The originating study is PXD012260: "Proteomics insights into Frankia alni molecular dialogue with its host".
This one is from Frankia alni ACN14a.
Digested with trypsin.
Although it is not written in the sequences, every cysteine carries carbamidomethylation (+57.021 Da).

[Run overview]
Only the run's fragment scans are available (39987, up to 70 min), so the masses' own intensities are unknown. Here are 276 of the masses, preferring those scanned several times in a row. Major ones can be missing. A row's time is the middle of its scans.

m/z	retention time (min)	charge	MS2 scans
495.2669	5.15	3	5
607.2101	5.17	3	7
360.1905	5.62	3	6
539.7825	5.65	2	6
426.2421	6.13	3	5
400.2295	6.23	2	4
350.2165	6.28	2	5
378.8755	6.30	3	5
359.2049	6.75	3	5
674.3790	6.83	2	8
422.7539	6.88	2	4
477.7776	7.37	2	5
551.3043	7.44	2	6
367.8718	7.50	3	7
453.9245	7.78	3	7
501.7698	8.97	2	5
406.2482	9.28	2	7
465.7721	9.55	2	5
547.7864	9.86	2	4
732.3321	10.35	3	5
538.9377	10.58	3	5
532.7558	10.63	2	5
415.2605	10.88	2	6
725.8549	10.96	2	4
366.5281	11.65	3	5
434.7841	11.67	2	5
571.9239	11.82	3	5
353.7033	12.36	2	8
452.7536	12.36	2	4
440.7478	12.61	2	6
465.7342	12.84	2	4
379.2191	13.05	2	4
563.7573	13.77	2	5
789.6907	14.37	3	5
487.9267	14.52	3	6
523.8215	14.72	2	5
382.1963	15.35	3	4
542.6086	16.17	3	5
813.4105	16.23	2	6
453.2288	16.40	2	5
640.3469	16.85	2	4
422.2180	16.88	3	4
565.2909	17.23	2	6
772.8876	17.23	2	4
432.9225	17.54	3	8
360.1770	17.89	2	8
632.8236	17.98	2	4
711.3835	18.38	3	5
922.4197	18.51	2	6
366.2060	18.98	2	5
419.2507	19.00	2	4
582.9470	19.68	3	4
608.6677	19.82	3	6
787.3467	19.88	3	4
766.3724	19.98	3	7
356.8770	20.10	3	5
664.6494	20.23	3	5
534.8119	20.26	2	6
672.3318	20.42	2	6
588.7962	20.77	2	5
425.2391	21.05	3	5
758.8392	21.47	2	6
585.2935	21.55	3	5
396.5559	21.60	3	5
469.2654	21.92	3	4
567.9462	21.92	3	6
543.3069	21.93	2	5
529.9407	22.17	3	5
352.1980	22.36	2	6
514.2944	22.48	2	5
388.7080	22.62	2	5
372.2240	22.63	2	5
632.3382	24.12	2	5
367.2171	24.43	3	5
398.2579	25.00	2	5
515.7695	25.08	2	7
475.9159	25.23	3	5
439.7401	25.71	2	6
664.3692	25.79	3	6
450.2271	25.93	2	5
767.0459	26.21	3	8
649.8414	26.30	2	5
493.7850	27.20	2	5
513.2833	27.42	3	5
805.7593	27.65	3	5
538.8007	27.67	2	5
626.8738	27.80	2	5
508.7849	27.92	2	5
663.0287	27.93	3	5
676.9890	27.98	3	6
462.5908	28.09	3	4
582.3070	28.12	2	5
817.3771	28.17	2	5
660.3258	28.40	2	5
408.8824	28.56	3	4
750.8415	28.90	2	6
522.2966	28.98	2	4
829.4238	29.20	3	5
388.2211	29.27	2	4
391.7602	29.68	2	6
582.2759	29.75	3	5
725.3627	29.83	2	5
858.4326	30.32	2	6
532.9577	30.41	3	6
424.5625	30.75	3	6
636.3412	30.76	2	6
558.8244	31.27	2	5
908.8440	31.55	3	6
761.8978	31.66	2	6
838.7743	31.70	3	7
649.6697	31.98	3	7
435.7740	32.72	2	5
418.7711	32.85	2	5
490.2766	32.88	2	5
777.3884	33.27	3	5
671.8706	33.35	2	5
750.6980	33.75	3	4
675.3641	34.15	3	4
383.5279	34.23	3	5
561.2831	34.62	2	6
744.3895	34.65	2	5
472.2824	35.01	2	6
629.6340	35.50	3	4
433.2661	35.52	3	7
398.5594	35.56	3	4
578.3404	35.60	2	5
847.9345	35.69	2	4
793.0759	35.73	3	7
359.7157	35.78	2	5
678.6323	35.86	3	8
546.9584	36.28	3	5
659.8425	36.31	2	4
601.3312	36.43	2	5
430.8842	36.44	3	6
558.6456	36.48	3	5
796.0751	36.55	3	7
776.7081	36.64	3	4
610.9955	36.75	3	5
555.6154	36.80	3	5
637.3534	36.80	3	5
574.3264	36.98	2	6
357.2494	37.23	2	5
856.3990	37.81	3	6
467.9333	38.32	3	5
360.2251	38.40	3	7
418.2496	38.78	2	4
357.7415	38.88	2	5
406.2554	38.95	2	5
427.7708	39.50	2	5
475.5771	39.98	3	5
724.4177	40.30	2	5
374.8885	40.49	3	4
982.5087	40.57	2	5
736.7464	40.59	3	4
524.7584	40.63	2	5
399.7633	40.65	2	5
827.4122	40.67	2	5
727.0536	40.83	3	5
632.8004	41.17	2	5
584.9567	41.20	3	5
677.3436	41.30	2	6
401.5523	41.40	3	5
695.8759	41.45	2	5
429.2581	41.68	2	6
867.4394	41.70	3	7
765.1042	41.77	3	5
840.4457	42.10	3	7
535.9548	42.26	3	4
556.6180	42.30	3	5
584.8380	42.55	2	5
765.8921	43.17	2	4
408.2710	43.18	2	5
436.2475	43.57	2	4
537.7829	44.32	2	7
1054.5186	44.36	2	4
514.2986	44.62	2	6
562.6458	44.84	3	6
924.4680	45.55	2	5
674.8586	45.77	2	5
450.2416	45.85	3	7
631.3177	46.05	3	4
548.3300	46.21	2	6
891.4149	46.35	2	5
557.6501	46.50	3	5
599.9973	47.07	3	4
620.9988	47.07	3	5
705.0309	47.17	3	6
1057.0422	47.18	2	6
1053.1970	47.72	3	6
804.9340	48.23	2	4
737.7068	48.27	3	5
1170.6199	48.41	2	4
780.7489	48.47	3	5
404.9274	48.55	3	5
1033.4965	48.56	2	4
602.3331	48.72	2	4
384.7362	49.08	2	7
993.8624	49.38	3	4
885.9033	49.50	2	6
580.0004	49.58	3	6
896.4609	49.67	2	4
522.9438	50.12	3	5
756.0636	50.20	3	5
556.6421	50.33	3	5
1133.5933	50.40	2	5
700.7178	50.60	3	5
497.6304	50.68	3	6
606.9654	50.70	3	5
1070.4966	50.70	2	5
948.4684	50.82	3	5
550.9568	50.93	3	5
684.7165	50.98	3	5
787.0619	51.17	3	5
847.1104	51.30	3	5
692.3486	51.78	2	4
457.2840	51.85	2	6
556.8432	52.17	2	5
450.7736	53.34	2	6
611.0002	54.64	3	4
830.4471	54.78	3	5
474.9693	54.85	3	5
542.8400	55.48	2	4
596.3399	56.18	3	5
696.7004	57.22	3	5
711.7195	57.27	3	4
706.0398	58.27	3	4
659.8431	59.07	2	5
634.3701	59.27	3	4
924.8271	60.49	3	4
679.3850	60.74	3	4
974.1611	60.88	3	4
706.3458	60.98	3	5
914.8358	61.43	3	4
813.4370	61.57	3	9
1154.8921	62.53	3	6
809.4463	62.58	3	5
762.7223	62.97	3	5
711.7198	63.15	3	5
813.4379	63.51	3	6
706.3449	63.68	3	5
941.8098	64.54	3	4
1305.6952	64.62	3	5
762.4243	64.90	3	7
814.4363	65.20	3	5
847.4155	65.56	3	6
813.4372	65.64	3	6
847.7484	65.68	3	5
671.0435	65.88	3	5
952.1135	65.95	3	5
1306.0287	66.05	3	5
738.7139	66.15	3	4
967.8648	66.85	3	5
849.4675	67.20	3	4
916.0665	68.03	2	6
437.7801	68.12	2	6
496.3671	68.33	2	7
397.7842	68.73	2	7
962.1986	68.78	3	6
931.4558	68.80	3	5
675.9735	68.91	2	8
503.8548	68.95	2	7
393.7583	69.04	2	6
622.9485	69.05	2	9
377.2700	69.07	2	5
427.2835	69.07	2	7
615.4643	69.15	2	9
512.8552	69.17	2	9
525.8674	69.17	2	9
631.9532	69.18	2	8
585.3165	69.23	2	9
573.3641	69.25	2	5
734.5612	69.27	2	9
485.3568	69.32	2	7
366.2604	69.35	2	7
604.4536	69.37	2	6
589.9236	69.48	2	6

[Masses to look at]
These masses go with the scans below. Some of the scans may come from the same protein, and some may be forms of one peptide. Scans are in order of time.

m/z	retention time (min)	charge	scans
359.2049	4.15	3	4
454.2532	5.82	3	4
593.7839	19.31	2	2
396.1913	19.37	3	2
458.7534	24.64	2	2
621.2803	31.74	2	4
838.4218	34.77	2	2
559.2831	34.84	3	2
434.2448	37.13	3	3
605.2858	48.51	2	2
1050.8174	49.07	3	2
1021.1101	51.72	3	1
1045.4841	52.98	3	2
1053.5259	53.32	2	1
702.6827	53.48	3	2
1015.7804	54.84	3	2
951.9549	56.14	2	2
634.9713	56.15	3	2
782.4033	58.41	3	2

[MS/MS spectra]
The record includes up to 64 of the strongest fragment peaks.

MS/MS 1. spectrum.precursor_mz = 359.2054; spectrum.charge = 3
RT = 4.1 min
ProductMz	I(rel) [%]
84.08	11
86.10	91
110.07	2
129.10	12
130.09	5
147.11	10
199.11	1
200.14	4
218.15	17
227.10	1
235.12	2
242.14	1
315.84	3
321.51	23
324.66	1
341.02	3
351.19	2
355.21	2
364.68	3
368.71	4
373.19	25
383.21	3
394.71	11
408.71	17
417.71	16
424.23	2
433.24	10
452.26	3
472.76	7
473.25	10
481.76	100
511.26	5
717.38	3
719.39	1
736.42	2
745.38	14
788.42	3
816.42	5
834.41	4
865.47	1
Putative peptide: IPERQPHAK (0.99)
Source protein: Catalase (katA, Q0RKZ4)
Explained peaks: [(147.11, "y1+"), (218.15, "y2+"), (355.21, "y3+"), (452.26, "y4+"), (736.42, "y6+"), (368.71, "y6++"), (865.47, "y7+"), (433.24, "y7++"), (481.76, "y8++"), (321.51, "y8+++"), (129.10, "y1-H2O+"), (130.09, "y1-NH3+"), (200.14, "y2-H2O+"), (424.23, "y7-H2O++"), (472.76, "y8-H2O++"), (473.25, "y8-NH3++"), (199.11, "internal PE-CO"), (227.10, "internal PE"), (235.12, "internal PH"), (383.21, "internal PER"), (511.26, "internal PERQ"), (745.38, "internal PERQPH"), (84.08, "imm. K-NH3"), (86.10, "imm. L/I"), (110.07, "imm. H")]

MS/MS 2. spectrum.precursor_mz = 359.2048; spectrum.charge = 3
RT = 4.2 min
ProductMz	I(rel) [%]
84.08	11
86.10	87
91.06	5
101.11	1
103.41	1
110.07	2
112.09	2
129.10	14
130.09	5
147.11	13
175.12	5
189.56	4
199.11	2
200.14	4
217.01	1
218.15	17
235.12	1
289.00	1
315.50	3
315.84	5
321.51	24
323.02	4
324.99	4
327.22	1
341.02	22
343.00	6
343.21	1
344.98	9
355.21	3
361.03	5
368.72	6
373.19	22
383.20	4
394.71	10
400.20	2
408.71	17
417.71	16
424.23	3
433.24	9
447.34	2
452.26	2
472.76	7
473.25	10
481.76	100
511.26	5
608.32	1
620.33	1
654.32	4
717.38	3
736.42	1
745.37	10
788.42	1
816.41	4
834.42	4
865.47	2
Same precursor as scan 1 and at about the same time. Shared peaks include scan 1's y3+, y4+, y6+, y6++, y7+, y7++, y8++ and y8+++.
Putative peptide: IPERQPHAK (0.99)
Source protein: Catalase (katA, Q0RKZ4)
Explained peaks: [(147.11, "y1+"), (218.15, "y2+"), (355.21, "y3+"), (452.26, "y4+"), (736.42, "y6+"), (368.72, "y6++"), (865.47, "y7+"), (433.24, "y7++"), (481.76, "y8++"), (321.51, "y8+++"), (129.10, "y1-H2O+"), (130.09, "y1-NH3+"), (200.14, "y2-H2O+"), (424.23, "y7-H2O++"), (472.76, "y8-H2O++"), (473.25, "y8-NH3++"), (235.12, "internal PH"), (383.20, "internal PER"), (511.26, "internal PERQ"), (608.32, "internal PERQP"), (745.37, "internal PERQPH"), (84.08, "imm. K-NH3"), (86.10, "imm. L/I"), (101.11, "imm. K"), (110.07, "imm. H"), (112.09, "imm. R-NH3")]

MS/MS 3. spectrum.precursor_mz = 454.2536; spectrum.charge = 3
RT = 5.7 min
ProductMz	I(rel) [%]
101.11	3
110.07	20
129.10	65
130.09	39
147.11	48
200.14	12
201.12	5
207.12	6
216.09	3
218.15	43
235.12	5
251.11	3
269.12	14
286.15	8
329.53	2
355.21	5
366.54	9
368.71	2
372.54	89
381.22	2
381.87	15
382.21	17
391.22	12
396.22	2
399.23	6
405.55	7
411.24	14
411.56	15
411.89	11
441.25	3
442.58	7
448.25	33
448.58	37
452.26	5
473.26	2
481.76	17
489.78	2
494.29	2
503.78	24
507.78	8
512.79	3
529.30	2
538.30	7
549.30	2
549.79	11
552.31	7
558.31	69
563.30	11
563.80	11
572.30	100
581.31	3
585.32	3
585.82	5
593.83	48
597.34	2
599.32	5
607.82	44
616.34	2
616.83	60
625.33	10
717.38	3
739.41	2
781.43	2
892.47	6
Compared with scan 1, this peptide measures about 285.14 Da heavier. Recurring here: that scan's y1+, y2+, y3+, y4+, y6++ and y8++.
Putative peptide: ERIPERQPHAK (0.99)
Source protein: Catalase (katA, Q0RKZ4)
Explained peaks: [(147.11, "y1+"), (218.15, "y2+"), (355.21, "y3+"), (452.26, "y4+"), (368.71, "y6++"), (481.76, "y8++"), (538.30, "y9++"), (411.24, "y10+++"), (286.15, "b2+"), (399.23, "b3+"), (625.33, "b5+"), (781.43, "b6+"), (391.22, "b6++"), (503.78, "b8++"), (572.30, "b9++"), (607.82, "b10++"), (129.10, "y1-H2O+"), (130.09, "y1-NH3+"), (200.14, "y2-H2O+"), (201.12, "y2-NH3+"), (563.30, "y5-NH3+"), (529.30, "y9-H2O++"), (269.12, "b2-NH3+"), (381.22, "b3-H2O+"), (382.21, "b3-NH3+"), (892.47, "b7-NH3+"), (563.80, "b9-NH3++"), (597.34, "a5+"), (448.25, "parent-H2O+++"), (448.58, "parent-NH3+++"), (207.12, "internal PH-CO"), (235.12, "internal PH"), (101.11, "imm. K"), (110.07, "imm. H")]

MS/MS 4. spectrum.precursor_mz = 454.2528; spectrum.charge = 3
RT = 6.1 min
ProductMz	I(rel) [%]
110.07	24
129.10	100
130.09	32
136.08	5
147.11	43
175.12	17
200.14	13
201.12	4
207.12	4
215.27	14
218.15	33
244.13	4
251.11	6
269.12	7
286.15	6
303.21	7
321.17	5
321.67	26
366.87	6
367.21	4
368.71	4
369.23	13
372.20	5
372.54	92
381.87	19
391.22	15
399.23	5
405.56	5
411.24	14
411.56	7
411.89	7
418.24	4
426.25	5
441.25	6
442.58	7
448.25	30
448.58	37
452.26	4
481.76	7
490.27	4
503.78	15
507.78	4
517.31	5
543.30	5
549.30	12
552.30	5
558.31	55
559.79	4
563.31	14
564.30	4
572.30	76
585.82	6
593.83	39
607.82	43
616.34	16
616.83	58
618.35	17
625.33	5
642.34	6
Same precursor as scan 3 and at about the same time. The peaks in common include scan 3's b9++, b10++, y1+, y2+, y4+, y6++, y8++ and y10+++.
Putative peptide: ERIPERQPHAK (0.99)
Source protein: Catalase (katA, Q0RKZ4)
Explained peaks: [(147.11, "y1+"), (218.15, "y2+"), (452.26, "y4+"), (368.71, "y6++"), (481.76, "y8++"), (411.24, "y10+++"), (286.15, "b2+"), (399.23, "b3+"), (625.33, "b5+"), (391.22, "b6++"), (503.78, "b8++"), (572.30, "b9++"), (607.82, "b10++"), (129.10, "y1-H2O+"), (130.09, "y1-NH3+"), (200.14, "y2-H2O+"), (201.12, "y2-NH3+"), (269.12, "b2-NH3+"), (448.25, "parent-H2O+++"), (110.07, "imm. H"), (448.58, "parent-H2O+++ M+1")]

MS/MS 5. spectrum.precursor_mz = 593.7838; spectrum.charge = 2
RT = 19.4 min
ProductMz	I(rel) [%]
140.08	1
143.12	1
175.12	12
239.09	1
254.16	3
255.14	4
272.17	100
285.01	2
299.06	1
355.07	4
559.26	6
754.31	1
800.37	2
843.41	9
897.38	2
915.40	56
Putative peptide: GSPDTWRDPR (0.90)
Source protein: Catalase (katA, Q0RKZ4)
Explained peaks: [(175.12, "y1+"), (272.17, "y2+"), (800.37, "b7+"), (915.40, "b8+"), (254.16, "y2-H2O+"), (255.14, "y2-NH3+"), (897.38, "b8-H2O+"), (559.26, "internal DTWR")]

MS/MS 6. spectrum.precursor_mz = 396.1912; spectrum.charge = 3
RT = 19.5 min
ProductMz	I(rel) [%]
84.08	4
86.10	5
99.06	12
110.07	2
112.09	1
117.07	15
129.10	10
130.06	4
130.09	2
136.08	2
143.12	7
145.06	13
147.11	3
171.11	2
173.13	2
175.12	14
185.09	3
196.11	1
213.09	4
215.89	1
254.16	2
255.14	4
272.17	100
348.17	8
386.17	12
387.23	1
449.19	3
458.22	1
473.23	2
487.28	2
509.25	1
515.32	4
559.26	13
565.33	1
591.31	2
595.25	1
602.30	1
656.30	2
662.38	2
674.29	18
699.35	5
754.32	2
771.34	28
Putative peptide: GSPDTWRDPR (0.90)
Source protein: Catalase (katA, Q0RKZ4)
Explained peaks: [(175.12, "y1+"), (272.17, "y2+"), (473.23, "y7++"), (348.17, "y8+++"), (145.06, "b2+"), (254.16, "y2-H2O+"), (255.14, "y2-NH3+"), (449.19, "b8-H2O++"), (117.07, "a2+"), (185.09, "internal SP"), (213.09, "internal PD"), (458.22, "internal WRD"), (559.26, "internal DTWR"), (771.34, "internal PDTWRD"), (112.09, "imm. R-NH3")]

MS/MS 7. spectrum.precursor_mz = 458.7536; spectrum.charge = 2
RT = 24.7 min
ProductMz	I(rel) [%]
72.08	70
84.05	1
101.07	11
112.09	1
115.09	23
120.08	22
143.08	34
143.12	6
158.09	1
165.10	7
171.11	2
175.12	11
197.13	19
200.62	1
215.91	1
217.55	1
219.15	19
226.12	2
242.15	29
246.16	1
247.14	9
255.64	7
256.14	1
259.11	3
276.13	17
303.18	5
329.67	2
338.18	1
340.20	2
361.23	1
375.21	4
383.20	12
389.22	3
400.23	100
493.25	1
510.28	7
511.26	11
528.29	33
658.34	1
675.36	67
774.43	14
Putative peptide: AAVFQPGAR (0.99)
Source protein: Catalase (katA, Q0RKZ4)
Explained peaks: [(175.12, "y1+"), (246.16, "y2+"), (303.18, "y3+"), (400.23, "y4+"), (200.62, "y4++"), (528.29, "y5+"), (675.36, "y6+"), (338.18, "y6++"), (774.43, "y7+"), (143.08, "b2+"), (242.15, "b3+"), (389.22, "b4+"), (158.09, "y1-NH3+"), (383.20, "y4-NH3+"), (511.26, "y5-NH3+"), (256.14, "y5-NH3++"), (658.34, "y6-NH3+"), (329.67, "y6-NH3++"), (115.09, "a2+"), (361.23, "a4+"), (143.12, "internal AV-CO"), (171.11, "internal AV"), (219.15, "internal VF-CO"), (226.12, "internal QP"), (247.14, "internal VF"), (276.13, "internal FQ"), (375.21, "internal VFQ"), (72.08, "imm. V"), (84.05, "imm. Q-NH3"), (101.07, "imm. Q"), (112.09, "imm. R-NH3"), (120.08, "imm. F")]

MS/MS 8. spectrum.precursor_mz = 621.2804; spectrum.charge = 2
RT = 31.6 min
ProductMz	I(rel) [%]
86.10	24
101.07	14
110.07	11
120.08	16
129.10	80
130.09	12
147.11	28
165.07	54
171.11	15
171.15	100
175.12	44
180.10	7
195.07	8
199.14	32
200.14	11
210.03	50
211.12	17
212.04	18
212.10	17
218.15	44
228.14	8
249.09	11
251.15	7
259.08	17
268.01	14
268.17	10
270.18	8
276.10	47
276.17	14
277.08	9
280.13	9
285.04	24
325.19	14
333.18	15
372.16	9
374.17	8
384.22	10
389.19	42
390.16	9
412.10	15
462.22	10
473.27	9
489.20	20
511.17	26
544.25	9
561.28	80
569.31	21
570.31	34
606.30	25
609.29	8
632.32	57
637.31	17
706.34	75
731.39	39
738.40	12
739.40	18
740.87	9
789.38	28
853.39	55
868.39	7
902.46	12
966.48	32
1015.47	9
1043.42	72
Putative peptide: M[Oxidation]QIM[Oxidation]PFEDAK (0.99)
Source protein: Catalase (katA, Q0RKZ4)
Explained peaks: [(147.11, "y1+"), (218.15, "y2+"), (333.18, "y3+"), (462.22, "y4+"), (609.29, "y5+"), (706.34, "y6+"), (276.10, "b2+"), (389.19, "b3+"), (129.10, "y1-H2O+"), (130.09, "y1-NH3+"), (200.14, "y2-H2O+"), (789.38, "y7-CH4SO+"), (902.46, "y8-CH4SO+"), (212.10, "b2-CH4SO+"), (259.08, "b2-NH3+"), (325.19, "b3-CH4SO+"), (372.16, "b3-NH3+"), (374.17, "internal PFE"), (489.20, "internal PFED"), (86.10, "imm. L/I"), (101.07, "imm. Q"), (120.08, "imm. F")]
Probably mixed in: ARFFDTAMQR, 2+, precursor 621.81. Ions: y1+ 175.12, y5+ 606.30, b5+ 637.31, y7+ 868.39, y8+ 1015.47

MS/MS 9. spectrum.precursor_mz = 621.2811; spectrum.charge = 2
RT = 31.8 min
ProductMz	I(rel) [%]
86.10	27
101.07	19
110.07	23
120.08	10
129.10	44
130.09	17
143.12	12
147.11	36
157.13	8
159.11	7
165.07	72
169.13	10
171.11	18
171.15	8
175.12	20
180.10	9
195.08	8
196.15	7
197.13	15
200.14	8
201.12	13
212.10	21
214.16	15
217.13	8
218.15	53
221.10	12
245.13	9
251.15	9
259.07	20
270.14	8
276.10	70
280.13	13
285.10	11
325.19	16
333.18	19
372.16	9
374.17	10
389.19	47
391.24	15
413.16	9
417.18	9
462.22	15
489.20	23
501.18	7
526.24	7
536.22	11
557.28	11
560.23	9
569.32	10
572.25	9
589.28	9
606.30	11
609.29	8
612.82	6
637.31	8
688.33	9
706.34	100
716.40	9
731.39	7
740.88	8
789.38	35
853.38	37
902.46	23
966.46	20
The same precursor as scan 8 and at about the same time. The peaks in common include that scan's b2+, b3+, y1+, y2+, y3+, y4+, y5+ and y6+.
Putative peptide: M[Oxidation]QIM[Oxidation]PFEDAK (0.99)
Source protein: Catalase (katA, Q0RKZ4)
Explained peaks: [(147.11, "y1+"), (218.15, "y2+"), (333.18, "y3+"), (462.22, "y4+"), (609.29, "y5+"), (706.34, "y6+"), (853.38, "y7+"), (966.46, "y8+"), (276.10, "b2+"), (389.19, "b3+"), (536.22, "b4+"), (129.10, "y1-H2O+"), (130.09, "y1-NH3+"), (200.14, "y2-H2O+"), (201.12, "y2-NH3+"), (688.33, "y6-H2O+"), (789.38, "y7-CH4SO+"), (902.46, "y8-CH4SO+"), (212.10, "b2-CH4SO+"), (259.07, "b2-NH3+"), (325.19, "b3-CH4SO+"), (372.16, "b3-NH3+"), (589.28, "parent-CH4SO++"), (217.13, "internal PF-CO"), (245.13, "internal PF"), (374.17, "internal PFE"), (489.20, "internal PFED"), (560.23, "internal PFEDA"), (86.10, "imm. L/I"), (101.07, "imm. Q"), (120.08, "imm. F")]

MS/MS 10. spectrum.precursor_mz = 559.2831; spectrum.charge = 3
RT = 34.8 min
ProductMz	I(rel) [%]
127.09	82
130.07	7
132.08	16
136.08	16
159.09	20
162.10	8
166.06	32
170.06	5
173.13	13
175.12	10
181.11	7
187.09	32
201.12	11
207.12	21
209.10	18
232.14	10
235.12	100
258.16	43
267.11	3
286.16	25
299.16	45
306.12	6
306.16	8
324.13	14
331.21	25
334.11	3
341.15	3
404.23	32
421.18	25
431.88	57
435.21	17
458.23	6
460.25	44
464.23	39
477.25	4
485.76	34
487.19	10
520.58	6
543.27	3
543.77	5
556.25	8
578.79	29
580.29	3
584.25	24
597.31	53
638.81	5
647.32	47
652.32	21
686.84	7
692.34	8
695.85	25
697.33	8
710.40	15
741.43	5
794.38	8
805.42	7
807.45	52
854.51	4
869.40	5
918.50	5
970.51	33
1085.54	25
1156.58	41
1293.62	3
Putative peptide: VWPHADYPLHEVGR (0.98)
Source protein: Catalase (katA, Q0RKZ4)
Explained peaks: [(175.12, "y1+"), (232.14, "y2+"), (331.21, "y3+"), (460.25, "y4+"), (597.31, "y5+"), (299.16, "y5++"), (710.40, "y6+"), (807.45, "y7+"), (404.23, "y7++"), (970.51, "y8+"), (485.76, "y8++"), (1085.54, "y9+"), (543.27, "y9++"), (1156.58, "y10+"), (578.79, "y10++"), (1293.62, "y11+"), (647.32, "y11++"), (431.88, "y11+++"), (695.85, "y12++"), (464.23, "y12+++"), (286.16, "b2+"), (869.40, "b7+"), (580.29, "y5-NH3+"), (477.25, "y8-NH3++"), (638.81, "y11-NH3++"), (686.84, "y12-H2O++"), (258.16, "a2+"), (181.11, "internal HA-CO"), (207.12, "internal PH-CO"), (209.10, "internal HA"), (235.12, "internal PH"), (267.11, "internal HE"), (306.16, "internal PHA"), (324.13, "internal HAD"), (421.18, "internal PHAD"), (487.19, "internal HADY"), (584.25, "internal PHADY"), (136.08, "imm. Y"), (159.09, "imm. W")]

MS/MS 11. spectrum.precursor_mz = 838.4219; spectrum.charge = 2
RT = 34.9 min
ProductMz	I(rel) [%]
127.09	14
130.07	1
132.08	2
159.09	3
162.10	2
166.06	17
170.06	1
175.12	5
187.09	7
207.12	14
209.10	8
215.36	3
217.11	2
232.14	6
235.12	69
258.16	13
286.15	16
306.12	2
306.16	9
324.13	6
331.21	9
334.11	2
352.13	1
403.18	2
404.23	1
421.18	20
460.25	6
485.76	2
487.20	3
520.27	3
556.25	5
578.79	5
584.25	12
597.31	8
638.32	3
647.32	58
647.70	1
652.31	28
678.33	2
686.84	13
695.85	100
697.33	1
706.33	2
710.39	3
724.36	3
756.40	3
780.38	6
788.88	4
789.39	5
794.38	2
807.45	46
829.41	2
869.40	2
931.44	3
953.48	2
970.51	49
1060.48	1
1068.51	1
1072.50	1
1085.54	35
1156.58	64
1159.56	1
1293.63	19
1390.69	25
Same neutral mass as scan 10, in a different charge state and at about the same time. The peaks in common include that scan's y8+, y8++, y9+, y10+, y10++, y11+, y11++ and y12++.
Putative peptide: VWPHADYPLHEVGR (0.99)
Source protein: Catalase (katA, Q0RKZ4)
Explained peaks: [(175.12, "y1+"), (232.14, "y2+"), (331.21, "y3+"), (460.25, "y4+"), (597.31, "y5+"), (710.39, "y6+"), (807.45, "y7+"), (404.23, "y7++"), (970.51, "y8+"), (485.76, "y8++"), (1085.54, "y9+"), (1156.58, "y10+"), (578.79, "y10++"), (1293.63, "y11+"), (647.32, "y11++"), (1390.69, "y12+"), (695.85, "y12++"), (286.15, "b2+"), (520.27, "b4+"), (706.33, "b6+"), (869.40, "b7+"), (953.48, "y8-NH3+"), (1068.51, "y9-NH3+"), (638.32, "y11-H2O++"), (686.84, "y12-H2O++"), (780.38, "y13-NH3++"), (258.16, "a2+"), (829.41, "parent-H2O++"), (207.12, "internal PH-CO"), (209.10, "internal HA"), (235.12, "internal PH"), (306.16, "internal PHA"), (324.13, "internal HAD"), (421.18, "internal PHAD"), (487.20, "internal HADY"), (584.25, "internal PHADY"), (159.09, "imm. W")]

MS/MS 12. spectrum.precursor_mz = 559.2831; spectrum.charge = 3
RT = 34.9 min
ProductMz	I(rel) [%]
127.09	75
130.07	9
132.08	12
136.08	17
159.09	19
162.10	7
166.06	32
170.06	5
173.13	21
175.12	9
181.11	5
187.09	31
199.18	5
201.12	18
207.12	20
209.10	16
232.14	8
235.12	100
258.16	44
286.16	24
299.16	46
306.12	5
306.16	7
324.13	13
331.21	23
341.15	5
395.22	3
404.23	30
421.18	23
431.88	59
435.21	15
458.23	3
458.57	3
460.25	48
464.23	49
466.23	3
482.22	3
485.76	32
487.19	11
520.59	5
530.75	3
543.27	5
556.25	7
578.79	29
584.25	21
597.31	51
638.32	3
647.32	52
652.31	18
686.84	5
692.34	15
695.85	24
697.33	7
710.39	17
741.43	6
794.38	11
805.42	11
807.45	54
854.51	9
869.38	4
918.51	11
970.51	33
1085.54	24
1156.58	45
The same precursor as scan 10 and at about the same time. Shared peaks include scan 10's y9+, y9++, y10+, y10++, y11++, y11+++, y12++ and y12+++.
Putative peptide: VWPHADYPLHEVGR (0.98)
Source protein: Catalase (katA, Q0RKZ4)
Explained peaks: [(175.12, "y1+"), (232.14, "y2+"), (331.21, "y3+"), (460.25, "y4+"), (597.31, "y5+"), (299.16, "y5++"), (710.39, "y6+"), (807.45, "y7+"), (404.23, "y7++"), (970.51, "y8+"), (485.76, "y8++"), (1085.54, "y9+"), (543.27, "y9++"), (1156.58, "y10+"), (578.79, "y10++"), (647.32, "y11++"), (431.88, "y11+++"), (695.85, "y12++"), (464.23, "y12+++"), (286.16, "b2+"), (395.22, "y7-H2O++"), (638.32, "y11-H2O++"), (686.84, "y12-H2O++"), (258.16, "a2+"), (181.11, "internal HA-CO"), (207.12, "internal PH-CO"), (209.10, "internal HA"), (235.12, "internal PH"), (306.16, "internal PHA"), (324.13, "internal HAD"), (421.18, "internal PHAD"), (487.19, "internal HADY"), (584.25, "internal PHADY"), (136.08, "imm. Y"), (159.09, "imm. W")]

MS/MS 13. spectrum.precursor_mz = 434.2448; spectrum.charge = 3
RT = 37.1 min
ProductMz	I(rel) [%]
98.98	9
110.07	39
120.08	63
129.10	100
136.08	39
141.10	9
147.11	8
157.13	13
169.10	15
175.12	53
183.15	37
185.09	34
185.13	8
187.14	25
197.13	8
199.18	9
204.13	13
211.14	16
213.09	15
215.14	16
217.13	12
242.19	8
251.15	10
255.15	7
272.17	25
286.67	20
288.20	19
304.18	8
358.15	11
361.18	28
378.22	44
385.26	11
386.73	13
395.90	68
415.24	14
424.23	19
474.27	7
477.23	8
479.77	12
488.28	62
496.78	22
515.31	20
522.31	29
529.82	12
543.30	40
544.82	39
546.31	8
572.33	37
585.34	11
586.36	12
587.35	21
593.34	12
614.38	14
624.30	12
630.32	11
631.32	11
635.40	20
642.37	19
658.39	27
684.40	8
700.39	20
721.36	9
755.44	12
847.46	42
Putative peptide: DPLKFQHFIR (0.99)
Source protein: Catalase (katA, Q0RKZ4)
Explained peaks: [(175.12, "y1+"), (288.20, "y2+"), (572.33, "y4+"), (286.67, "y4++"), (700.39, "y5+"), (847.46, "y6+"), (424.23, "y6++"), (488.28, "y7++"), (544.82, "y8++"), (593.34, "y9++"), (395.90, "y9+++"), (213.09, "b2+"), (479.77, "y7-NH3++"), (185.09, "a2+"), (110.07, "imm. H"), (120.08, "imm. F")]

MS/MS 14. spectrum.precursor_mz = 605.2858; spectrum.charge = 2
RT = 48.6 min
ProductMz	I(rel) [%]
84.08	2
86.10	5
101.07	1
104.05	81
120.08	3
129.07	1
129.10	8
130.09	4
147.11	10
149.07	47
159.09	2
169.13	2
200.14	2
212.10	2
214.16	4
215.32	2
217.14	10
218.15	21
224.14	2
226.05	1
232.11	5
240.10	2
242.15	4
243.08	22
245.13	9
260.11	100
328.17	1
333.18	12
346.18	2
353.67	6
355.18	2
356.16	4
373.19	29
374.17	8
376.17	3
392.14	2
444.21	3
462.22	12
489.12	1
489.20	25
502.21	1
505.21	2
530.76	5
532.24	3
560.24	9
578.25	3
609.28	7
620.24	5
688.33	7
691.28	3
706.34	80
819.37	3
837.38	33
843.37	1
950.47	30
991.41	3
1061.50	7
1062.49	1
Against scan 8, the neutral mass is about 31.99 Da lighter. Shared peaks include that scan's y1+, y2+, y3+, y4+, y5+ and y6+.
Putative peptide: MQIMPFEDAK (0.99)
Source protein: Catalase (katA, Q0RKZ4)
Explained peaks: [(147.11, "y1+"), (218.15, "y2+"), (333.18, "y3+"), (462.22, "y4+"), (609.28, "y5+"), (706.34, "y6+"), (353.67, "y6++"), (837.38, "y7+"), (950.47, "y8+"), (260.11, "b2+"), (373.19, "b3+"), (129.10, "y1-H2O+"), (130.09, "y1-NH3+"), (200.14, "y2-H2O+"), (444.21, "y4-H2O+"), (688.33, "y6-H2O+"), (819.37, "y7-H2O+"), (1061.50, "y9-NH3+"), (530.76, "y9-H2O++"), (243.08, "b2-NH3+"), (355.18, "b3-H2O+"), (356.16, "b3-NH3+"), (232.11, "a2+"), (214.16, "internal QI-CO"), (217.14, "internal PF-CO"), (242.15, "internal QI"), (245.13, "internal PF"), (374.17, "internal PFE"), (376.17, "internal MPF"), (392.14, "internal FED"), (489.20, "internal PFED"), (505.21, "internal MPFE"), (560.24, "internal PFEDA"), (84.08, "imm. K-NH3"), (86.10, "imm. L/I"), (101.07, "imm. Q"), (104.05, "imm. M"), (120.08, "imm. F")]

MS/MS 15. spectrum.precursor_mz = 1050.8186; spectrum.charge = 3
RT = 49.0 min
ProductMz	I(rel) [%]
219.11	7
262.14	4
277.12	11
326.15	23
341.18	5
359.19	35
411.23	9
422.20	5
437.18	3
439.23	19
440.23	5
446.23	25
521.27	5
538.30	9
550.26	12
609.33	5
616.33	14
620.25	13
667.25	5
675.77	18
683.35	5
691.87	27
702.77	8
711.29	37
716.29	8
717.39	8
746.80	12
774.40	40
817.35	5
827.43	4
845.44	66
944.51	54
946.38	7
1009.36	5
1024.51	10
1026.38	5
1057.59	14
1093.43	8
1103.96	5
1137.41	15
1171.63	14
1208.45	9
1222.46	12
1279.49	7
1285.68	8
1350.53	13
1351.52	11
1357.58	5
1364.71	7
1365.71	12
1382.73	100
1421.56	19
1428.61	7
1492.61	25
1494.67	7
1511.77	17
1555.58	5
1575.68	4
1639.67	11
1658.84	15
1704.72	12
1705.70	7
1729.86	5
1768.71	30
Putative peptide: NVSDYHTEM[Oxidation]EQAAFEPNNLVAGTGLSPDK (0.99)
Source protein: Catalase (katA, Q0RKZ4)
Explained peaks: [(262.14, "y2+"), (359.19, "y3+"), (446.23, "y4+"), (616.33, "y6+"), (717.39, "y7+"), (774.40, "y8+"), (845.44, "y9+"), (944.51, "y10+"), (1057.59, "y11+"), (1171.63, "y12+"), (1285.68, "y13+"), (1382.73, "y14+"), (691.87, "y14++"), (1511.77, "y15+"), (1658.84, "y16+"), (1729.86, "y17+"), (716.29, "b6+"), (817.35, "b7+"), (946.38, "b8+"), (1093.43, "b9+"), (1222.46, "b10+"), (1350.53, "b11+"), (675.77, "b11++"), (1421.56, "b12+"), (711.29, "b12++"), (1492.61, "b13+"), (746.80, "b13++"), (1639.67, "b14+"), (1768.71, "b15+"), (1103.96, "b19++"), (341.18, "y3-H2O+"), (827.43, "y9-H2O+"), (1364.71, "y14-H2O+"), (1365.71, "y14-NH3+"), (683.35, "y14-NH3++"), (667.25, "b11-NH3++"), (702.77, "b12-NH3++"), (1428.61, "b13-CH4SO+"), (1575.68, "b14-CH4SO+"), (1704.72, "b15-CH4SO+"), (219.11, "internal AF"), (277.12, "internal FE"), (326.15, "internal PNN"), (439.23, "internal PNNL"), (538.30, "internal PNNLV"), (609.33, "internal PNNLVA")]

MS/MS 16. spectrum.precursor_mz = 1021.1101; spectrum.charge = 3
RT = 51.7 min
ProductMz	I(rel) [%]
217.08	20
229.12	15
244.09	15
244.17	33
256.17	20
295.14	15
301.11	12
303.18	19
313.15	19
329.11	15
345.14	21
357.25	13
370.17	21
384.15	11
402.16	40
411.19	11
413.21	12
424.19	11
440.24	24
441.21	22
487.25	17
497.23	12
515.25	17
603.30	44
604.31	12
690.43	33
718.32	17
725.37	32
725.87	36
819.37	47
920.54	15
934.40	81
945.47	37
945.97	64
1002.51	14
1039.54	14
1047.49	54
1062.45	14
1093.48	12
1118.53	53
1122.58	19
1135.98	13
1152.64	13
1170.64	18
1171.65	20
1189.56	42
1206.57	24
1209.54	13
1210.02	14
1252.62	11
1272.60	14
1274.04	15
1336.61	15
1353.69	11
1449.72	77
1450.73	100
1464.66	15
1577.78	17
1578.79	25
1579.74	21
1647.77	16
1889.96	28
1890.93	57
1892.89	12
Putative peptide: TDQGIEFFTQDEADQM[Oxidation]AAIDTDYHQR (0.99)
Source protein: Catalase (katA, Q0RKZ4)
Explained peaks: [(303.18, "y2+"), (440.24, "y3+"), (603.30, "y4+"), (718.32, "y5+"), (819.37, "y6+"), (934.40, "y7+"), (1047.49, "y8+"), (1118.53, "y9+"), (1189.56, "y10+"), (1336.61, "y11+"), (1464.66, "y12+"), (1062.45, "y18++"), (1135.98, "y19++"), (1209.54, "y20++"), (1274.04, "y21++"), (217.08, "b2+"), (345.14, "b3+"), (402.16, "b4+"), (515.25, "b5+"), (1272.60, "y11-CH4SO+"), (384.15, "b4-H2O+"), (497.23, "b5-H2O+"), (487.25, "a5+"), (256.17, "internal AAI"), (301.11, "internal DQG"), (424.19, "internal EFF")]

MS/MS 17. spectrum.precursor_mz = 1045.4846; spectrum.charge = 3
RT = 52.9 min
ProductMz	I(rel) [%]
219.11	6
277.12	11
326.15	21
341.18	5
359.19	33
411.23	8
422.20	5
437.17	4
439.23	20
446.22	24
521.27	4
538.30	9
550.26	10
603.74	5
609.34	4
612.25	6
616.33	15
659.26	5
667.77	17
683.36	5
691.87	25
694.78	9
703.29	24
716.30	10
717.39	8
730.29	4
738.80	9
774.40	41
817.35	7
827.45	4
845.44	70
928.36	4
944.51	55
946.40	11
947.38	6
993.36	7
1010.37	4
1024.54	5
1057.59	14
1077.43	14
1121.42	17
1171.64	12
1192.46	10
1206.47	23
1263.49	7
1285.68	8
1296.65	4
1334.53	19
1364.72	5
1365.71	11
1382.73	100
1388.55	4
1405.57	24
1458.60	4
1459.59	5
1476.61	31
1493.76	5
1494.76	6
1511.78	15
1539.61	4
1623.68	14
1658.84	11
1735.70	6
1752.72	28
Compared with scan 15, this peptide measures about 16.00 Da lighter. Shared peaks include that scan's y10+, y11+, y12+, y13+, y14+, y14++, y15+ and y16+. Moved by the same mass, divided by the ion's charge: scan 15's b9+ to 1077.43, b10+ to 1206.47, b11+ to 1334.53, b11++ to 667.77, b12+ to 1405.57.
Putative peptide: NVSDYHTEMEQAAFEPNNLVAGTGLSPDK (0.99)
Source protein: Catalase (katA, Q0RKZ4)
Explained peaks: [(359.19, "y3+"), (446.22, "y4+"), (616.33, "y6+"), (774.40, "y8+"), (845.44, "y9+"), (944.51, "y10+"), (1057.59, "y11+"), (1171.64, "y12+"), (1285.68, "y13+"), (1382.73, "y14+"), (691.87, "y14++"), (1511.78, "y15+"), (1658.84, "y16+"), (716.30, "b6+"), (817.35, "b7+"), (946.40, "b8+"), (1077.43, "b9+"), (1206.47, "b10+"), (603.74, "b10++"), (1334.53, "b11+"), (667.77, "b11++"), (1405.57, "b12+"), (703.29, "b12++"), (1476.61, "b13+"), (738.80, "b13++"), (1623.68, "b14+"), (1752.72, "b15+"), (341.18, "y3-H2O+"), (1364.72, "y14-H2O+"), (1365.71, "y14-NH3+"), (683.36, "y14-NH3++"), (1493.76, "y15-H2O+"), (1494.76, "y15-NH3+"), (659.26, "b11-NH3++"), (1388.55, "b12-NH3+"), (694.78, "b12-NH3++"), (1458.60, "b13-H2O+"), (1459.59, "b13-NH3+"), (730.29, "b13-NH3++"), (1735.70, "b15-NH3+"), (219.11, "internal AF"), (277.12, "internal FE"), (326.15, "internal PNN"), (439.23, "internal PNNL"), (538.30, "internal PNNLV"), (609.34, "internal PNNLVA")]

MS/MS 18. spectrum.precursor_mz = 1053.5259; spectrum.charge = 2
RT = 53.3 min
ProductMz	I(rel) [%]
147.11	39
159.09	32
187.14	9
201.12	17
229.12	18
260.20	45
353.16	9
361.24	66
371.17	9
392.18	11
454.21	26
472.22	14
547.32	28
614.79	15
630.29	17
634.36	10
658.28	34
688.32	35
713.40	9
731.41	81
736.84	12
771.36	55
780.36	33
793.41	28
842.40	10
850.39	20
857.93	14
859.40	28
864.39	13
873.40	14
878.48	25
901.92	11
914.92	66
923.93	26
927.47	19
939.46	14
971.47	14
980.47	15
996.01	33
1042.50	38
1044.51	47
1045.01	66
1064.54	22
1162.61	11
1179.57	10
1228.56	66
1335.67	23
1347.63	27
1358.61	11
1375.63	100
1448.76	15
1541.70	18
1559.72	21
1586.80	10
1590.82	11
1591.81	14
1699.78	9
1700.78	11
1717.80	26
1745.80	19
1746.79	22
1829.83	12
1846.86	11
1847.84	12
Putative peptide: DLYEHIRDGEFPSWTLK (0.90)
Source protein: Catalase (katA, Q0RKZ4)
Explained peaks: [(147.11, "y1+"), (260.20, "y2+"), (361.24, "y3+"), (547.32, "y4+"), (634.36, "y5+"), (731.41, "y6+"), (878.48, "y7+"), (1064.54, "y9+"), (1179.57, "y10+"), (1335.67, "y11+"), (1448.76, "y12+"), (793.41, "y13++"), (857.93, "y14++"), (939.46, "y15++"), (996.01, "y16++"), (229.12, "b2+"), (392.18, "b3+"), (658.28, "b5+"), (771.36, "b6+"), (927.47, "b7+"), (1042.50, "b8+"), (1228.56, "b10+"), (614.79, "b10++"), (1375.63, "b11+"), (688.32, "b11++"), (736.84, "b12++"), (1559.72, "b13+"), (780.36, "b13++"), (1745.80, "b14+"), (873.40, "b14++"), (1846.86, "b15+"), (923.93, "b15++"), (980.47, "b16++"), (713.40, "y6-H2O+"), (1358.61, "b11-NH3+"), (1541.70, "b13-H2O+"), (864.39, "b14-H2O++"), (1829.83, "b15-NH3+"), (914.92, "b15-H2O++"), (971.47, "b16-H2O++"), (201.12, "a2+"), (630.29, "a5+"), (1347.63, "a11+"), (1717.80, "a14+"), (1044.51, "parent-H2O++"), (1045.01, "parent-NH3++"), (353.16, "internal PSW-H2O"), (371.17, "internal PSW"), (472.22, "internal PSWT"), (159.09, "imm. W"), (1746.79, "b14+ M+1")]

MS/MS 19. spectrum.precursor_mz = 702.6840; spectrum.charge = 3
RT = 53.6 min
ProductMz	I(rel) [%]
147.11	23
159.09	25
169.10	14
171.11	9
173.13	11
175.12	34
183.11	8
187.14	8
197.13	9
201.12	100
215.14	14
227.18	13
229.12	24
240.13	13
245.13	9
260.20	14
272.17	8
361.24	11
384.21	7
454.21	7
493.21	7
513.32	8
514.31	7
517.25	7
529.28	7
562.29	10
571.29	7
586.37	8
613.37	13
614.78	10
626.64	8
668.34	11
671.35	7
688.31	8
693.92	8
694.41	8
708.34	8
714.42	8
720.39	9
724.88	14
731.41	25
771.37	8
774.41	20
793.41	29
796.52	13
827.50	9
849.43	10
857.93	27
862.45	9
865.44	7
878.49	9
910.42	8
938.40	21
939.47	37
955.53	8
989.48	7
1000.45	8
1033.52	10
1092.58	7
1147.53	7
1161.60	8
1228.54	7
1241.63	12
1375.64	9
The same neutral mass as scan 18, in a different charge state and at about the same time. Shared peaks include scan 18's y1+, y2+, y3+, y6+, y7+, y13++, y14++ and y15++.
Putative peptide: DLYEHIRDGEFPSWTLK (0.99)
Source protein: Catalase (katA, Q0RKZ4)
Explained peaks: [(147.11, "y1+"), (260.20, "y2+"), (361.24, "y3+"), (731.41, "y6+"), (878.49, "y7+"), (668.34, "y11++"), (724.88, "y12++"), (793.41, "y13++"), (857.93, "y14++"), (939.47, "y15++"), (626.64, "y15+++"), (229.12, "b2+"), (771.37, "b6+"), (614.78, "b10++"), (1375.64, "b11+"), (688.31, "b11++"), (201.12, "a2+"), (187.14, "internal TL-CO"), (197.13, "internal TL-H2O"), (215.14, "internal TL"), (245.13, "internal FP"), (159.09, "imm. W")]

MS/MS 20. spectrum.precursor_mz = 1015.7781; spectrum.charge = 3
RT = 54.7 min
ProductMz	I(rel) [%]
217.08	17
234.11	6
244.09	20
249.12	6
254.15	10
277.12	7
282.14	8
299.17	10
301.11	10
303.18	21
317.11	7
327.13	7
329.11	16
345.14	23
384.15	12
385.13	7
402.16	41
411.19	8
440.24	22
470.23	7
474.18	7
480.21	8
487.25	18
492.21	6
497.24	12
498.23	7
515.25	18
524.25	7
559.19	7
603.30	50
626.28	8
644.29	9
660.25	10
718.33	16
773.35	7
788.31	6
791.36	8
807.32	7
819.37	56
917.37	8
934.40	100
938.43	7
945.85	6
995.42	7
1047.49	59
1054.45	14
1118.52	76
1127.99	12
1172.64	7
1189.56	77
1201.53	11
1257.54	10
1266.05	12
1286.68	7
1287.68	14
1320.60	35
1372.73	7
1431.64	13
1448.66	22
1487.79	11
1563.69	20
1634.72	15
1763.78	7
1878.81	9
Compared with scan 16, the neutral mass is about 16.00 Da lighter. The peaks in common include scan 16's y3+, y4+, y5+, y6+, y7+, y8+, y9+ and y10+. Shifted by that mass, divided by the ion's charge: scan 16's y11+ to 1320.60, y12+ to 1448.66, y18++ to 1054.45, y19++ to 1127.99, y20++ to 1201.53.
Putative peptide: TDQGIEFFTQDEADQMAAIDTDYHQR (0.99)
Source protein: Catalase (katA, Q0RKZ4)
Explained peaks: [(303.18, "y2+"), (440.24, "y3+"), (603.30, "y4+"), (718.33, "y5+"), (819.37, "y6+"), (934.40, "y7+"), (1047.49, "y8+"), (524.25, "y8++"), (1118.52, "y9+"), (1189.56, "y10+"), (1320.60, "y11+"), (1448.66, "y12+"), (1563.69, "y13+"), (1634.72, "y14+"), (1763.78, "y15+"), (1878.81, "y16+"), (1054.45, "y18++"), (1127.99, "y19++"), (1201.53, "y20++"), (1266.05, "y21++"), (217.08, "b2+"), (345.14, "b3+"), (402.16, "b4+"), (515.25, "b5+"), (644.29, "b6+"), (791.36, "b7+"), (938.43, "b8+"), (917.37, "y7-NH3+"), (1431.64, "y12-NH3+"), (995.42, "y17-NH3++"), (1257.54, "y21-NH3++"), (327.13, "b3-H2O+"), (384.15, "b4-H2O+"), (385.13, "b4-NH3+"), (497.24, "b5-H2O+"), (626.28, "b6-H2O+"), (773.35, "b7-H2O+"), (487.25, "a5+"), (244.09, "internal DQ"), (249.12, "internal FT"), (277.12, "internal EF"), (299.17, "internal QGI"), (301.11, "internal DQG"), (474.18, "internal TQDE"), (492.21, "internal FTQD")]

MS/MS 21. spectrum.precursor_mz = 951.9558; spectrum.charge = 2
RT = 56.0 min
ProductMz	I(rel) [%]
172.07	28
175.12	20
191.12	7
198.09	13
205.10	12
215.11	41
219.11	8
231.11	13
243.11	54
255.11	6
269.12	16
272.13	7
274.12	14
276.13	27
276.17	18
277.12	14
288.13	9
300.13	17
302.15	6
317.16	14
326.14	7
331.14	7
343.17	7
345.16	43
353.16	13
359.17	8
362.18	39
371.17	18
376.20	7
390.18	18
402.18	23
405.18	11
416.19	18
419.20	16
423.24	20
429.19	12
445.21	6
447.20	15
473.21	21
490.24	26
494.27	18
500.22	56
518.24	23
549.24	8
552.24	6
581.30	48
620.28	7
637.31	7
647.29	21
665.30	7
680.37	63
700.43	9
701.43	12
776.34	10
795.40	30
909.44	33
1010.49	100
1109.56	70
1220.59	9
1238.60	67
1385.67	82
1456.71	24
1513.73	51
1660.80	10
Putative peptide: GGGAFGAFEVTNDVSAFTR (0.99)
Source protein: Catalase (katA, Q0RKZ4)
Explained peaks: [(175.12, "y1+"), (276.17, "y2+"), (423.24, "y3+"), (494.27, "y4+"), (581.30, "y5+"), (680.37, "y6+"), (795.40, "y7+"), (909.44, "y8+"), (1010.49, "y9+"), (1109.56, "y10+"), (1238.60, "y11+"), (1385.67, "y12+"), (1456.71, "y13+"), (1513.73, "y14+"), (1660.80, "y15+"), (172.07, "b3+"), (243.11, "b4+"), (390.18, "b5+"), (447.20, "b6+"), (518.24, "b7+"), (665.30, "b8+"), (1220.59, "y11-H2O+"), (429.19, "b6-H2O+"), (500.22, "b7-H2O+"), (647.29, "b8-H2O+"), (776.34, "b9-H2O+"), (215.11, "a4+"), (362.18, "a5+"), (419.20, "a6+"), (490.24, "a7+"), (637.31, "a8+"), (191.12, "internal AF-CO"), (205.10, "internal FG"), (219.11, "internal AF"), (276.13, "internal GAF"), (277.12, "internal FE"), (405.18, "internal GAFE")]

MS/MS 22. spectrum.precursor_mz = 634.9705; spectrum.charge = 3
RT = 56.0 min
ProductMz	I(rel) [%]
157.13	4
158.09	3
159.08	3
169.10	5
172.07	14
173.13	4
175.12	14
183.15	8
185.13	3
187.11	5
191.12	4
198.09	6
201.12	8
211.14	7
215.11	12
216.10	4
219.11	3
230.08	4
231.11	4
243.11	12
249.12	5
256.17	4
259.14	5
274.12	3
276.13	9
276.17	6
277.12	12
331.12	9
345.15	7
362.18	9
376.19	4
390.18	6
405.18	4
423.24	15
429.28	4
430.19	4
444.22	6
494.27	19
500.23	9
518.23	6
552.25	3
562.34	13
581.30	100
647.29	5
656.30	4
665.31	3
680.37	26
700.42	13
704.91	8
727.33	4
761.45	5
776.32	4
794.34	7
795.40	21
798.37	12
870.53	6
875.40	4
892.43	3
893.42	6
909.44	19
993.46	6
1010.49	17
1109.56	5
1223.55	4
The same neutral mass as scan 21, at another charge and at about the same time. Recurring here: that scan's y3+, y4+, y5+, y6+, y7+, y8+, y9+ and y10+.
Putative peptide: GGGAFGAFEVTNDVSAFTR (0.99)
Source protein: Catalase (katA, Q0RKZ4)
Explained peaks: [(175.12, "y1+"), (276.17, "y2+"), (423.24, "y3+"), (494.27, "y4+"), (581.30, "y5+"), (680.37, "y6+"), (795.40, "y7+"), (909.44, "y8+"), (1010.49, "y9+"), (1109.56, "y10+"), (172.07, "b3+"), (243.11, "b4+"), (390.18, "b5+"), (518.23, "b7+"), (665.31, "b8+"), (794.34, "b9+"), (893.42, "b10+"), (158.09, "y1-NH3+"), (259.14, "y2-NH3+"), (993.46, "y9-NH3+"), (500.23, "b7-H2O+"), (647.29, "b8-H2O+"), (875.40, "b10-H2O+"), (215.11, "a4+"), (362.18, "a5+"), (159.08, "internal SA"), (169.10, "internal VS-H2O"), (173.13, "internal VT-CO"), (187.11, "internal VS"), (191.12, "internal AF-CO"), (198.09, "internal TN-H2O"), (201.12, "internal VT"), (216.10, "internal TN"), (219.11, "internal AF"), (230.08, "internal ND"), (231.11, "internal FT-H2O"), (249.12, "internal FT"), (276.13, "internal GAF"), (277.12, "internal FE"), (331.12, "internal TND"), (376.19, "internal FEV"), (405.18, "internal GAFE"), (430.19, "internal VTND")]

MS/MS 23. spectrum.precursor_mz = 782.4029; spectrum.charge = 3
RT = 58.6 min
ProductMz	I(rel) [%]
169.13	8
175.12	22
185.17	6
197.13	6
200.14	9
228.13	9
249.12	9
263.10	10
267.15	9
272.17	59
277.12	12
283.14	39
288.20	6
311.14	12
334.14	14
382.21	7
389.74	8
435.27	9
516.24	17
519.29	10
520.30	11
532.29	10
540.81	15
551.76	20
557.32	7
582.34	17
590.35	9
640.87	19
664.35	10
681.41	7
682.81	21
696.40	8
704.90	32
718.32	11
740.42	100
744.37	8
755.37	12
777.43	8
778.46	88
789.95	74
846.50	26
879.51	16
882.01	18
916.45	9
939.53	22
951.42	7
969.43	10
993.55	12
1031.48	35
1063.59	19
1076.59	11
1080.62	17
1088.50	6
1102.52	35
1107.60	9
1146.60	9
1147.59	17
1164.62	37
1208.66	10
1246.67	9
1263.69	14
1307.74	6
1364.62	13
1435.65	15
Putative peptide: FYTSAGNLDIVGNNTPVFFIR (0.99)
Source protein: Catalase (katA, Q0RKZ4)
Explained peaks: [(175.12, "y1+"), (288.20, "y2+"), (435.27, "y3+"), (582.34, "y4+"), (681.41, "y5+"), (778.46, "y6+"), (389.74, "y6++"), (879.51, "y7+"), (993.55, "y8+"), (1107.60, "y9+"), (1164.62, "y10+"), (1263.69, "y11+"), (311.14, "b2+"), (969.43, "b9+"), (1146.60, "y10-H2O+"), (1147.59, "y10-NH3+"), (1246.67, "y11-NH3+"), (951.42, "b9-H2O+"), (283.14, "a2+")]

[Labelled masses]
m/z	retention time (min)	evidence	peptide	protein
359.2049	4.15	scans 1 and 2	IPERQPHAK	katA
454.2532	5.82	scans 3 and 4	ERIPERQPHAK	katA
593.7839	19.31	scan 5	GSPDTWRDPR	katA
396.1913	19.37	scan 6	GSPDTWRDPR	katA
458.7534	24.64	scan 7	AAVFQPGAR	katA
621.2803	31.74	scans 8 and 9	M[Oxidation]QIM[Oxidation]PFEDAK	katA
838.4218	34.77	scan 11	VWPHADYPLHEVGR	katA
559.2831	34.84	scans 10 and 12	VWPHADYPLHEVGR	katA
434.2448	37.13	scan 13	DPLKFQHFIR	katA
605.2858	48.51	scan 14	MQIMPFEDAK	katA
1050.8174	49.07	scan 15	NVSDYHTEM[Oxidation]EQAAFEPNNLVAGTGLSPDK	katA
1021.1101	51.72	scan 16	TDQGIEFFTQDEADQM[Oxidation]AAIDTDYHQR	katA
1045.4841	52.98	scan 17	NVSDYHTEMEQAAFEPNNLVAGTGLSPDK	katA
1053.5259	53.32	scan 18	DLYEHIRDGEFPSWTLK	katA
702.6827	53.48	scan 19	DLYEHIRDGEFPSWTLK	katA
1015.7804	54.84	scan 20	TDQGIEFFTQDEADQMAAIDTDYHQR	katA
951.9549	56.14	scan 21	GGGAFGAFEVTNDVSAFTR	katA
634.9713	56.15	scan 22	GGGAFGAFEVTNDVSAFTR	katA
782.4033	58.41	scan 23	FYTSAGNLDIVGNNTPVFFIR	katA

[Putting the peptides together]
- Scans 1, 2, 3, 4, 5, 6, 7, 8, 9, 10, 11, 12, 13, 14, 15, 16, 17, 18, 19, 20, 21, 22 and 23: 12 peptides of Catalase (katA, Q0RKZ4). These scans cover residues 55-93, 108-117, 123-153, 225-277, 289-302 and 308-336 of its 513 residues.